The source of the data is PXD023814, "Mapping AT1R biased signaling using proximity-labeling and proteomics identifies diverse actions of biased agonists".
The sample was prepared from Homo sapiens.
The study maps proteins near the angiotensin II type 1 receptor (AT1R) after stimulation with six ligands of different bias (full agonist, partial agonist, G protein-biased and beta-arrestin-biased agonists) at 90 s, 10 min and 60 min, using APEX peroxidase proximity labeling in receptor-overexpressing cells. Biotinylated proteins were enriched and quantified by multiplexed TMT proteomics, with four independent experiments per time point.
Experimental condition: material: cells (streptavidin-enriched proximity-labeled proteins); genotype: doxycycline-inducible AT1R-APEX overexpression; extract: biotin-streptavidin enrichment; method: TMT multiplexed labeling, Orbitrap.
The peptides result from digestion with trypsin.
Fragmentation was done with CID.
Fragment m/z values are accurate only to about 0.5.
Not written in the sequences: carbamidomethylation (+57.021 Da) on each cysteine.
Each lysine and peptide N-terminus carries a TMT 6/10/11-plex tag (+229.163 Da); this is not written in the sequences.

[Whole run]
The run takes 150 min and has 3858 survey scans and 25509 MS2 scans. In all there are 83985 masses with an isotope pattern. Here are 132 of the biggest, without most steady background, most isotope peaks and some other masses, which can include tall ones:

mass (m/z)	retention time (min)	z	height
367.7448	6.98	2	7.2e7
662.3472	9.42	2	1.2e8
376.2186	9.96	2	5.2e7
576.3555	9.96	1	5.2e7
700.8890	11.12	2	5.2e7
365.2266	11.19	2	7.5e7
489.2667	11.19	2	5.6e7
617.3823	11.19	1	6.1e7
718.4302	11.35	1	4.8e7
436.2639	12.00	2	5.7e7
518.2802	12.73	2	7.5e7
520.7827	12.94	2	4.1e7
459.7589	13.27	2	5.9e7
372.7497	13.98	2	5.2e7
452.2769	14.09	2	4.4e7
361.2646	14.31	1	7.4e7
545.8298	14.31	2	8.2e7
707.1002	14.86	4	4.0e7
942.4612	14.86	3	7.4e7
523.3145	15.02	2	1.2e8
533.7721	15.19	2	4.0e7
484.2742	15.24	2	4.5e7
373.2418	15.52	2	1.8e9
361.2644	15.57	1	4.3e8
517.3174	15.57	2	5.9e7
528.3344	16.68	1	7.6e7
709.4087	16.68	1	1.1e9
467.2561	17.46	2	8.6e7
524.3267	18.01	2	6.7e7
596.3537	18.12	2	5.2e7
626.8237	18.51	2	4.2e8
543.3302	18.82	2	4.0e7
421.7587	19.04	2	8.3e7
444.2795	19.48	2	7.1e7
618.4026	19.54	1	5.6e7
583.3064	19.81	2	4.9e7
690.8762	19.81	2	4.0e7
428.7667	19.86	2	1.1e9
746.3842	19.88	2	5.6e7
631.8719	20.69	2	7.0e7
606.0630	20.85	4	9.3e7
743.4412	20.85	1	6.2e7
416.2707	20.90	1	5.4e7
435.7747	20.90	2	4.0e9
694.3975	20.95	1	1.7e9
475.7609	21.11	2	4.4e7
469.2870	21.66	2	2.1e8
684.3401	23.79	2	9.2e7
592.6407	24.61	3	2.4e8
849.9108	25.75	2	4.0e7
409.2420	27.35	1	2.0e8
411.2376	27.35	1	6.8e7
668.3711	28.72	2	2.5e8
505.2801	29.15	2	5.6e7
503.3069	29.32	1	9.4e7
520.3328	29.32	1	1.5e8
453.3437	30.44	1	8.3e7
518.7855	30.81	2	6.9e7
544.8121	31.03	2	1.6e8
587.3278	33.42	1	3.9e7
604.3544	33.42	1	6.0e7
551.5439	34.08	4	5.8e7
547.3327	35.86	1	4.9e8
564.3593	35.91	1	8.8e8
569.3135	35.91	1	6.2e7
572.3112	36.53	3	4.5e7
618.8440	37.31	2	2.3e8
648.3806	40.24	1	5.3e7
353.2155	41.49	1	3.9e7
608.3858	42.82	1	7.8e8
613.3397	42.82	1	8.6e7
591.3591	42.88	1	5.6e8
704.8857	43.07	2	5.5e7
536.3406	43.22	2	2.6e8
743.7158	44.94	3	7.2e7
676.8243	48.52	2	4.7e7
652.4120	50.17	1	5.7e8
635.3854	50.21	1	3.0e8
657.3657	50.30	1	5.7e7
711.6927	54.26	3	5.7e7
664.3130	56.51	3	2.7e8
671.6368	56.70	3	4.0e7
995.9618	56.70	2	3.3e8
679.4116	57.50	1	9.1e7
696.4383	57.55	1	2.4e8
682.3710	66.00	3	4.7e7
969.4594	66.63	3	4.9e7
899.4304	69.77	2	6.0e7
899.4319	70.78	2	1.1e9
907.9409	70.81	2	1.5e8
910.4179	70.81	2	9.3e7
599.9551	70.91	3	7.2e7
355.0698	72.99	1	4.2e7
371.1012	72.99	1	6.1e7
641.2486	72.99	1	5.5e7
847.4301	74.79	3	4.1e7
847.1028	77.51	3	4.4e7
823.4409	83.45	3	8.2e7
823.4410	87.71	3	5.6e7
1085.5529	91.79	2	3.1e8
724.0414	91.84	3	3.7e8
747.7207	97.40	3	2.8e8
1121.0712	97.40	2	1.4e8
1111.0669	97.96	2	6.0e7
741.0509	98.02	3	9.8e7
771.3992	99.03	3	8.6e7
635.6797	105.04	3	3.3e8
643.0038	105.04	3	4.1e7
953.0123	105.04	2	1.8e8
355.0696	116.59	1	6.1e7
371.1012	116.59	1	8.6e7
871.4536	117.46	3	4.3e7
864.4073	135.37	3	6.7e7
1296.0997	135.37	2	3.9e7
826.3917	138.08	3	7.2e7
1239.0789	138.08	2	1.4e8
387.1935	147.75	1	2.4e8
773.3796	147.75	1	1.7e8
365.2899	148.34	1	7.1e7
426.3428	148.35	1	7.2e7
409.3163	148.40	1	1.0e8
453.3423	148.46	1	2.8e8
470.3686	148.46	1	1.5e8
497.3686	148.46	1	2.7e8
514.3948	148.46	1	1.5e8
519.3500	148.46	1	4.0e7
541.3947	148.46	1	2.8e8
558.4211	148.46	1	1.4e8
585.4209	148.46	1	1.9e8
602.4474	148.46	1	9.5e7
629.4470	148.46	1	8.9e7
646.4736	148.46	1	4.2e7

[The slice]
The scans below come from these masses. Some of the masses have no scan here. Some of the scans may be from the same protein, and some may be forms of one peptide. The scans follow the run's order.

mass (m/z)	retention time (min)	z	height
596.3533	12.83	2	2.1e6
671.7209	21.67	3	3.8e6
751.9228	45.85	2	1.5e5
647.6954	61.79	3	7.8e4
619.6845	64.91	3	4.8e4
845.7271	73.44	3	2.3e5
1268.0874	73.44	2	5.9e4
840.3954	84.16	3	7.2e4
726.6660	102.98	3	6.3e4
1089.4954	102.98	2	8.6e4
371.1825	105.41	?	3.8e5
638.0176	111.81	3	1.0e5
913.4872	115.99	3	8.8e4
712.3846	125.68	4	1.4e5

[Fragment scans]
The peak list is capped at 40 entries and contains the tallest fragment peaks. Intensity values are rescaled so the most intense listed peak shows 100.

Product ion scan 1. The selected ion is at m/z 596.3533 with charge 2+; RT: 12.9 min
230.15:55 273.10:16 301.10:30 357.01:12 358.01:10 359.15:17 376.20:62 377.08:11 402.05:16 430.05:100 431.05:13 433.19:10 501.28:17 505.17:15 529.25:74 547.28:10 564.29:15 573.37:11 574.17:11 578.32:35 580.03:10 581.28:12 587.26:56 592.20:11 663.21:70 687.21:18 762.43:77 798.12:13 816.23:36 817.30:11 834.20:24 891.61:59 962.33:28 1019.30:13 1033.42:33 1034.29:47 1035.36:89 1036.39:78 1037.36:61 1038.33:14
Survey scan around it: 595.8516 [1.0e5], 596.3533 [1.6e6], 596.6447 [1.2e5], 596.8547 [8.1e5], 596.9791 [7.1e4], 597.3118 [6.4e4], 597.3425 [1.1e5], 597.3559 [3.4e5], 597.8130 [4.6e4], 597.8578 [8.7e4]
Plausible peptides:
* AEVASEK (confidence 99%)
Protein: A-kinase anchor protein 12 (AKAP12, Q02952)
Peak labels:
230.15 55 ?
273.10 16 a1
301.10 30 b1
357.01 12 ?
358.01 10 ?
359.15 17 y1-NH3
376.20 62 y1
377.08 11 y1 isotope
402.05 16 a2
430.05 100 b2
431.05 13 b2 isotope
433.19 10 ?
501.28 17 a3
505.17 15 y2
529.25 74 b3
547.28 10 ?
564.29 15 ?
573.37 11 ?
574.17 11 y3-H2O
578.32 35 ?
580.03 10 ?
581.28 12 ?
587.26 56 precursor-H2O++
592.20 11 y3
663.21 70 y4
687.21 18 b5
762.43 77 y5
798.12 13 ?
816.23 36 b6
817.30 11 b6 isotope
834.20 24 ?
891.61 59 y6
962.33 28 ?
1019.30 13 ?
1033.42 33 ?
1034.29 47 ?
1035.36 89 ?
1036.39 78 ?
1037.36 61 ?
1038.33 14 ?

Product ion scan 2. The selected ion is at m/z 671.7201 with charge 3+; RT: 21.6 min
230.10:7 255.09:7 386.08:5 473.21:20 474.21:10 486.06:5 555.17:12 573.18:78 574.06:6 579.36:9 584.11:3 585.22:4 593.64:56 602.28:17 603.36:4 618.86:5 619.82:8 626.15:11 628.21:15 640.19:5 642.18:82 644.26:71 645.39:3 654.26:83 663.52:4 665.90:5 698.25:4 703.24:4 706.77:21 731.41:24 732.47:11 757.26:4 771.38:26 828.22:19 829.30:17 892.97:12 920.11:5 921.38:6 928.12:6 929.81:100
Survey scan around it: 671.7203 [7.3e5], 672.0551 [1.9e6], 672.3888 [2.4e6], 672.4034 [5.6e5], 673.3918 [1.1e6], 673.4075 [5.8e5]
Plausible peptides:
* GSVEEPKPEEPK (confidence 99%)
Protein: A-kinase anchor protein 12 (AKAP12, Q02952)
Peak labels:
230.10 7 ?
255.09 7 ?
386.08 5 ?
473.21 20 y2 or b3
474.21 10 ?
486.06 5 ?
555.17 12 ?
573.18 78 ?
574.06 6 ?
579.36 9 ?
584.11 3 ?
585.22 4 ?
593.64 56 y6++ or b7++
602.28 17 y3 or b4
603.36 4 ?
618.86 5 ?
619.82 8 ?
626.15 11 ?
628.21 15 ?
640.19 5 ?
642.18 82 y7++ or b8++
644.26 71 ?
645.39 3 ?
654.26 83 ?
663.52 4 ?
665.90 5 precursor-H2O+++
698.25 4 ?
703.24 4 ?
706.77 21 b9++ or y8++
731.41 24 y4 or b5
732.47 11 ?
757.26 4 ?
771.38 26 y9++ or b10++
828.22 19 b6 or y5
829.30 17 ?
892.97 12 ?
920.11 5 ?
921.38 6 ?
928.12 6 ?
929.81 100 ?

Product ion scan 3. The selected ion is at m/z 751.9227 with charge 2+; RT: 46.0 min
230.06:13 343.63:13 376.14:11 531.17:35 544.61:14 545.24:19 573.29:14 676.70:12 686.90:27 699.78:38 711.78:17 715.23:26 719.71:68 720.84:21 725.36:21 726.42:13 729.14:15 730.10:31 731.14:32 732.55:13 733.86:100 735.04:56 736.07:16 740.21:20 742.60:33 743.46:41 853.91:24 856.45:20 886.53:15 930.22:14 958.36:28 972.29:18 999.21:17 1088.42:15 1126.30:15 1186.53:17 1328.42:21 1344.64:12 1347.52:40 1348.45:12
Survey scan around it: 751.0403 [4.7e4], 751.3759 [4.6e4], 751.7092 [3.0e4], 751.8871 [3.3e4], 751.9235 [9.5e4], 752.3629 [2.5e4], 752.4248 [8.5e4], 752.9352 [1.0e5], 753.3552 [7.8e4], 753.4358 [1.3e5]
Plausible peptides:
* SVEGLQEGSVLR (confidence 65%)
* anything else (confidence 35%)
Protein: Clustered mitochondria protein homolog (CLUH, O75153), if the peptide is right
Peak labels:
230.06 13 ?
343.63 13 ?
376.14 11 ?
531.17 35 y5
544.61 14 y10++
545.24 19 b3
573.29 14 ?
676.70 12 ?
686.90 27 ?
699.78 38 ?
711.78 17 ?
715.23 26 b5
719.71 68 ?
720.84 21 ?
725.36 21 ?
726.42 13 ?
729.14 15 ?
730.10 31 ?
731.14 32 ?
732.55 13 ?
733.86 100 ?
735.04 56 ?
736.07 16 ?
740.21 20 ?
742.60 33 precursor-H2O++
743.46 41 ?
853.91 24 ?
856.45 20 ?
886.53 15 ?
930.22 14 ?
958.36 28 y9
972.29 18 b7
999.21 17 ?
1088.42 15 a9
1126.30 15 ?
1186.53 17 y11
1328.42 21 ?
1344.64 12 ?
1347.52 40 ?
1348.45 12 ?

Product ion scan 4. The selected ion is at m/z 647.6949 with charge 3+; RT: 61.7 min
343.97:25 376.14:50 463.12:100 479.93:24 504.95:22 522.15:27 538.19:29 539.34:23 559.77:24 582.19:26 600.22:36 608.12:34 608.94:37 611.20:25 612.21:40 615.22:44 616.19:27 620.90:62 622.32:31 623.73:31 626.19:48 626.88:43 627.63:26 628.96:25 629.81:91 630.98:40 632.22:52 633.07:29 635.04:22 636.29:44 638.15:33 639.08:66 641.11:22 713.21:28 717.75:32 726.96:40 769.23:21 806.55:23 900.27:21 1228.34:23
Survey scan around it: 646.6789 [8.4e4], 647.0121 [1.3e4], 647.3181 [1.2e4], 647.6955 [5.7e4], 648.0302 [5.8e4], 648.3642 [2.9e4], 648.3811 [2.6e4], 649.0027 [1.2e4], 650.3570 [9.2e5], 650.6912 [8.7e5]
Plausible peptides:
* NLVLDDAEEIHSK (confidence 99%)
Protein: Small nuclear ribonucleoprotein E (SNRPE, P62304)
Peak labels:
343.97 25 b1
376.14 50 y1
463.12 100 y2
479.93 24 ?
504.95 22 ?
522.15 27 y7++
538.19 29 b3-H2O
539.34 23 ?
559.77 24 ?
582.19 26 y3-H2O
600.22 36 y3
608.12 34 ?
608.94 37 ?
611.20 25 ?
612.21 40 ?
615.22 44 b9++
616.19 27 ?
620.90 62 ?
622.32 31 ?
623.73 31 ?
626.19 48 ?
626.88 43 ?
627.63 26 y9-H2O++
628.96 25 ?
629.81 91 ?
630.98 40 ?
632.22 52 ?
633.07 29 ?
635.04 22 ?
636.29 44 ?
638.15 33 ?
639.08 66 ?
641.11 22 ?
713.21 28 y4
717.75 32 ?
726.96 40 ?
769.23 21 ?
806.55 23 ?
900.27 21 ?
1228.34 23 b9

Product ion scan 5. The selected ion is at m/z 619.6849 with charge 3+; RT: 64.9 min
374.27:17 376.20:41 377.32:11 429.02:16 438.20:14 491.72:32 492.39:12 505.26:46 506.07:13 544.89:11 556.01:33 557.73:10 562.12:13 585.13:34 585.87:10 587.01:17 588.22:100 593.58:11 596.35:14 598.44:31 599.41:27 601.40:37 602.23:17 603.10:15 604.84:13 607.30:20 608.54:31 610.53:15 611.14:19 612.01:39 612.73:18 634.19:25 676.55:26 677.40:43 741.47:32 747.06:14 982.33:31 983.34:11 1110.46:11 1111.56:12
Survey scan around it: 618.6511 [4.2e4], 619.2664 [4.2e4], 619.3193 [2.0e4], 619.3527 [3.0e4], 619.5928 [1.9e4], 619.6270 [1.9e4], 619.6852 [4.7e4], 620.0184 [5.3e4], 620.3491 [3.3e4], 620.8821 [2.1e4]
Plausible peptides:
* PEEGQLVQLEEK (confidence 99%)
Protein: ATP-binding cassette sub-family C member 5 (ABCC5, O15440)
Peak labels:
374.27 17 y4++
376.20 41 y1
377.32 11 y1 isotope
429.02 16 ?
438.20 14 b2-H2O or y5++
491.72 32 b7++
492.39 12 ?
505.26 46 y2
506.07 13 y2 isotope
544.89 11 ?
556.01 33 b8++
557.73 10 ?
562.12 13 ?
585.13 34 b3
585.87 10 ?
587.01 17 ?
588.22 100 ?
593.58 11 ?
596.35 14 ?
598.44 31 ?
599.41 27 ?
601.40 37 ?
602.23 17 ?
603.10 15 ?
604.84 13 ?
607.30 20 ?
608.54 31 y8++
610.53 15 ?
611.14 19 ?
612.01 39 b9++
612.73 18 ?
634.19 25 y3
676.55 26 ?
677.40 43 ?
741.47 32 b11++
747.06 14 y4
982.33 31 b7
983.34 11 b7 isotope
1110.46 11 b8
1111.56 12 ?

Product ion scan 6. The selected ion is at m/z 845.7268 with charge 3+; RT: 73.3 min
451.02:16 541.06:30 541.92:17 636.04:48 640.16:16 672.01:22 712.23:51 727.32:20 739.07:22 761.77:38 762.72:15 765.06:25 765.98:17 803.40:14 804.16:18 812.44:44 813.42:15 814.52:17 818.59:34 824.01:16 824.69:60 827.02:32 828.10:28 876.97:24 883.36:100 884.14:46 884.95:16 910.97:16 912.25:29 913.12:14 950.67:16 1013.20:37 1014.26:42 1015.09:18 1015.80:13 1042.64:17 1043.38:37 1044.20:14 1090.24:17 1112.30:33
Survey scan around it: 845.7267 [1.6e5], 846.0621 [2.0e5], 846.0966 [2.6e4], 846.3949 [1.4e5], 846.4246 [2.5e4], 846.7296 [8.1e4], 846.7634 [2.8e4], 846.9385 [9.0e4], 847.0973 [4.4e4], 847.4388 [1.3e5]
Plausible peptides:
* APSPDWPQEGEVTFENAEM[Oxidation]R (confidence 90%)
Protein: ATP-binding cassette sub-family C member 5 (ABCC5, O15440)
Peak labels:
451.02 16 y3
541.06 30 ?
541.92 17 ?
636.04 48 y5
640.16 16 ?
672.01 22 ?
712.23 51 b11++
727.32 20 ?
739.07 22 ?
761.77 38 b12++
762.72 15 ?
765.06 25 y6
765.98 17 ?
803.40 14 b13-H2O++
804.16 18 ?
812.44 44 b13++
813.42 15 ?
814.52 17 ?
818.59 34 ?
824.01 16 ?
824.69 60 ?
827.02 32 y14++
828.10 28 ?
876.97 24 b14-H2O++
883.36 100 b6
884.14 46 ?
884.95 16 ?
910.97 16 ?
912.25 29 y7
913.12 14 y7 isotope
950.67 16 ?
1013.20 37 y8
1014.26 42 ?
1015.09 18 ?
1015.80 13 ?
1042.64 17 ?
1043.38 37 b17++
1044.20 14 ?
1090.24 17 ?
1112.30 33 y9

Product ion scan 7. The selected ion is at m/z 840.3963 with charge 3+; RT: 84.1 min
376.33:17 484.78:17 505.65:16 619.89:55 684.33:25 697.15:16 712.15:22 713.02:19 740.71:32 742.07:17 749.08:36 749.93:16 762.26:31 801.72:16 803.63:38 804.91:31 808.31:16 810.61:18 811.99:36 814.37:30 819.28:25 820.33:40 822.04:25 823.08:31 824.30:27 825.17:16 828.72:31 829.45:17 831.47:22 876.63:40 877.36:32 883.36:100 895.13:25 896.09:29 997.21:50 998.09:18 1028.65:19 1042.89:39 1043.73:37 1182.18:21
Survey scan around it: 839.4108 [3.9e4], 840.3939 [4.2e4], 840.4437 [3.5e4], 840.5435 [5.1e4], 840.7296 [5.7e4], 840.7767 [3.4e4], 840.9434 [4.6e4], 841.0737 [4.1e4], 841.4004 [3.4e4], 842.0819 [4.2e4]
Compared with scan 6, the neutral mass is about 15.99 Da lighter. Recurring here: that scan's b6, b11++, b12++, b13++ and b17++. Shifted by that mass, divided by the ion's charge: scan 6's y5 to 619.89, y6 to 749.08, y7 to 896.09, y8 to 997.21, y14++ to 819.28.
Plausible peptides:
* APSPDWPQEGEVTFENAEMR (confidence 90%)
Protein: ATP-binding cassette sub-family C member 5 (ABCC5, O15440)
Peak labels:
376.33 17 ?
484.78 17 ?
505.65 16 ?
619.89 55 y5
684.33 25 ?
697.15 16 b5
712.15 22 b11++
713.02 19 ?
740.71 32 ?
742.07 17 ?
749.08 36 y6
749.93 16 y6 isotope
762.26 31 b12++
801.72 16 ?
803.63 38 ?
804.91 31 ?
808.31 16 ?
810.61 18 ?
811.99 36 b13++
814.37 30 ?
819.28 25 y14++
820.33 40 ?
822.04 25 ?
823.08 31 ?
824.30 27 ?
825.17 16 ?
828.72 31 ?
829.45 17 ?
831.47 22 ?
876.63 40 b14-H2O++
877.36 32 ?
883.36 100 b6
895.13 25 ?
896.09 29 y7
997.21 50 y8
998.09 18 y8 isotope
1028.65 19 ?
1042.89 39 b17++
1043.73 37 ?
1182.18 21 ?

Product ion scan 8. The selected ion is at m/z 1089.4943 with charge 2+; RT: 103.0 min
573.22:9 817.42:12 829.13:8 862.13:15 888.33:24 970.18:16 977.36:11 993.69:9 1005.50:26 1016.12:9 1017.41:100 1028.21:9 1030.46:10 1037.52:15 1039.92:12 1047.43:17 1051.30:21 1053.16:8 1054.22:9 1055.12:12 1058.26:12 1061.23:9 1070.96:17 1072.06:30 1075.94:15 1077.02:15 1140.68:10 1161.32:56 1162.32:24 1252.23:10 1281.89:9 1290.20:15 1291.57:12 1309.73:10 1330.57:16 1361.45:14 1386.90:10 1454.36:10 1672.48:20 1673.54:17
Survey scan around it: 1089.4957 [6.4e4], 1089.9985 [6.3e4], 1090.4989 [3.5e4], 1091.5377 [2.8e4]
Plausible peptides:
* DGGNPFAEPSELDNPFQD (confidence 90%)
Protein: Secretory carrier-associated membrane protein 3 (SCAMP3, O14828)
Peak labels:
573.22 9 b4
817.42 12 b6
829.13 8 ?
862.13 15 ?
888.33 24 b7
970.18 16 ?
977.36 11 y8
993.69 9 ?
1005.50 26 ?
1016.12 9 ?
1017.41 100 b8
1028.21 9 ?
1030.46 10 ?
1037.52 15 ?
1039.92 12 ?
1047.43 17 ?
1051.30 21 ?
1053.16 8 ?
1054.22 9 ?
1055.12 12 ?
1058.26 12 ?
1061.23 9 ?
1070.96 17 ?
1072.06 30 ?
1075.94 15 ?
1077.02 15 ?
1140.68 10 ?
1161.32 56 y10
1162.32 24 y10 isotope
1252.23 10 ?
1281.89 9 ?
1290.20 15 y11
1291.57 12 ?
1309.73 10 ?
1330.57 16 b11
1361.45 14 y12
1386.90 10 ?
1454.36 10 ?
1672.48 20 b14
1673.54 17 b14 isotope

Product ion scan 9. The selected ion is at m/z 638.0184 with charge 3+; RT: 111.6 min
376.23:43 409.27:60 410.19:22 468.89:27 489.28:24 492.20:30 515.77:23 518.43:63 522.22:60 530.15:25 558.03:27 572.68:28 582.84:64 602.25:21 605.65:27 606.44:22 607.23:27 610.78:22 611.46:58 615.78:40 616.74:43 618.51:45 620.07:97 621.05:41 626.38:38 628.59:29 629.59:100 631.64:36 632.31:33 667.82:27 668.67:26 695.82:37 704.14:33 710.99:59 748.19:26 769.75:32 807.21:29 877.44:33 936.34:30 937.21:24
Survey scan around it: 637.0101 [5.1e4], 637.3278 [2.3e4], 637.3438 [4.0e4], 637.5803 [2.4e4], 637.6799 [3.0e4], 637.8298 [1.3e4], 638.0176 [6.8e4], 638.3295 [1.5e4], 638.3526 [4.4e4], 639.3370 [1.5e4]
Plausible peptides:
* YGEVEEVEILLHPR (confidence 99%)
Protein: Histone-lysine N-methyltransferase SETD1A (SETD1A, O15047)
Peak labels:
376.23 43 ?
409.27 60 y3
410.19 22 y3 isotope
468.89 27 b6++
489.28 24 y8++
492.20 30 ?
515.77 23 ?
518.43 63 b7++
522.22 60 y4
530.15 25 ?
558.03 27 ?
572.68 28 ?
582.84 64 b8++
602.25 21 ?
605.65 27 ?
606.44 22 ?
607.23 27 ?
610.78 22 ?
611.46 58 ?
615.78 40 ?
616.74 43 ?
618.51 45 ?
620.07 97 ?
621.05 41 ?
626.38 38 ?
628.59 29 ?
629.59 100 ?
631.64 36 ?
632.31 33 precursor-H2O+++
667.82 27 y11++
668.67 26 ?
695.82 37 b10++
704.14 33 ?
710.99 59 ?
748.19 26 ?
769.75 32 ?
807.21 29 b5
877.44 33 y7
936.34 30 b6
937.21 24 ?

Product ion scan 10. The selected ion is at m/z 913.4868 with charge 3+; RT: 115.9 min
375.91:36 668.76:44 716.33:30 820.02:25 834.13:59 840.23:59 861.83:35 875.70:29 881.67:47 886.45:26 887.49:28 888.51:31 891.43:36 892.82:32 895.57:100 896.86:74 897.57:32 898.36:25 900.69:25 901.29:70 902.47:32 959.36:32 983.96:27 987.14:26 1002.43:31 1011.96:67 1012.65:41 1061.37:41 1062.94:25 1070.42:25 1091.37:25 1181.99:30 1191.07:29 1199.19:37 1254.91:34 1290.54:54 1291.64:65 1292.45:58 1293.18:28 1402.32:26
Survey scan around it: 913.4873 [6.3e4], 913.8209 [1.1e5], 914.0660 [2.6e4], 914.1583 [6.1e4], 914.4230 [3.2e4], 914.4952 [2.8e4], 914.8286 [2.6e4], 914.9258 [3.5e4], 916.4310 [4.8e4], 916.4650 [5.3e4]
Plausible peptides: none found

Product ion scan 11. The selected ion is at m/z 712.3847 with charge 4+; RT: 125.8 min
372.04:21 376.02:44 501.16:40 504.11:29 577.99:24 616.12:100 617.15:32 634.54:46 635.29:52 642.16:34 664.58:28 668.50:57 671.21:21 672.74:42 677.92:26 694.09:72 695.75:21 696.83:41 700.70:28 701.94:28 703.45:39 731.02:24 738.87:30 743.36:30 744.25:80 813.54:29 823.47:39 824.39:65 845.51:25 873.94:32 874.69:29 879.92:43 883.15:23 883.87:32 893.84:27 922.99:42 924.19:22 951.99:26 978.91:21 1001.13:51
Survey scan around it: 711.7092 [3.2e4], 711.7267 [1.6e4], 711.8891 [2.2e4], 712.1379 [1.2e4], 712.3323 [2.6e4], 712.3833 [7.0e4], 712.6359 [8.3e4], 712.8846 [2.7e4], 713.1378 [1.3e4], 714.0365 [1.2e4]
Plausible peptides:
* EAIVTSEELGQDLEHVEVLQK, carrying a sodium ion in place of a proton (+21.982 Da) at an undetermined site (confidence 90%)
Protein: Spectrin alpha chain, non-erythrocytic 1 (SPTAN1, Q13813)
Peak labels:
372.04 21 ?
376.02 44 y1
501.16 40 ?
504.11 29 y2
577.99 24 ?
616.12 100 ?
617.15 32 ?
634.54 46 ?
635.29 52 ?
642.16 34 b4
664.58 28 ?
668.50 57 ?
671.21 21 ?
672.74 42 ?
677.92 26 ?
694.09 72 b11++
695.75 21 ?
696.83 41 ?
700.70 28 ?
701.94 28 y16+++
703.45 39 ?
731.02 24 y10++
738.87 30 ?
743.36 30 b5
744.25 80 ?
813.54 29 ?
823.47 39 y12++
824.39 65 ?
845.51 25 y5
873.94 32 ?
874.69 29 ?
879.92 43 y13++
883.15 23 ?
883.87 32 b14++
893.84 27 ?
922.99 42 ?
924.19 22 ?
951.99 26 b15++
978.91 21 ?
1001.13 51 b16++

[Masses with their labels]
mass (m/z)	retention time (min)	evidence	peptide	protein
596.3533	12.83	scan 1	AEVASEK	AKAP12
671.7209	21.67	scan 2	GSVEEPKPEEPK	AKAP12
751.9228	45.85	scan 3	SVEGLQEGSVLR (uncertain)	CLUH, if the peptide is right
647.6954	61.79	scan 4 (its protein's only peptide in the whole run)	NLVLDDAEEIHSK	SNRPE (rests on one peptide)
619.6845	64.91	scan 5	PEEGQLVQLEEK	ABCC5
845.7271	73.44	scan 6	APSPDWPQEGEVTFENAEM[Oxidation]R	ABCC5
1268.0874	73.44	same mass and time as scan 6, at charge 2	APSPDWPQEGEVTFENAEM[Oxidation]R	ABCC5
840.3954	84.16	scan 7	APSPDWPQEGEVTFENAEMR	ABCC5
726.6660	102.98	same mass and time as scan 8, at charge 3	DGGNPFAEPSELDNPFQD	SCAMP3
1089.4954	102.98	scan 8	DGGNPFAEPSELDNPFQD	SCAMP3
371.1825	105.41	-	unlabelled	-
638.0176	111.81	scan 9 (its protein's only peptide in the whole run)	YGEVEEVEILLHPR	SETD1A (rests on one peptide)
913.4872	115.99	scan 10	unlabelled	-
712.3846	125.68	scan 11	EAIVTSEELGQDLEHVEVLQK + a sodium ion in place of a proton (+21.982 Da) (site open)	SPTAN1

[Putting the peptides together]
- Scans 1 and 2: 2 peptides of A-kinase anchor protein 12 (AKAP12, Q02952). These scans cover residues 343-349 and 659-670 of its 1782 residues.
- Scans 5, 6 and 7: 2 peptides of ATP-binding cassette sub-family C member 5 (ABCC5, O15440). These scans cover residues 825-836 and 1182-1201 of its 1437 residues.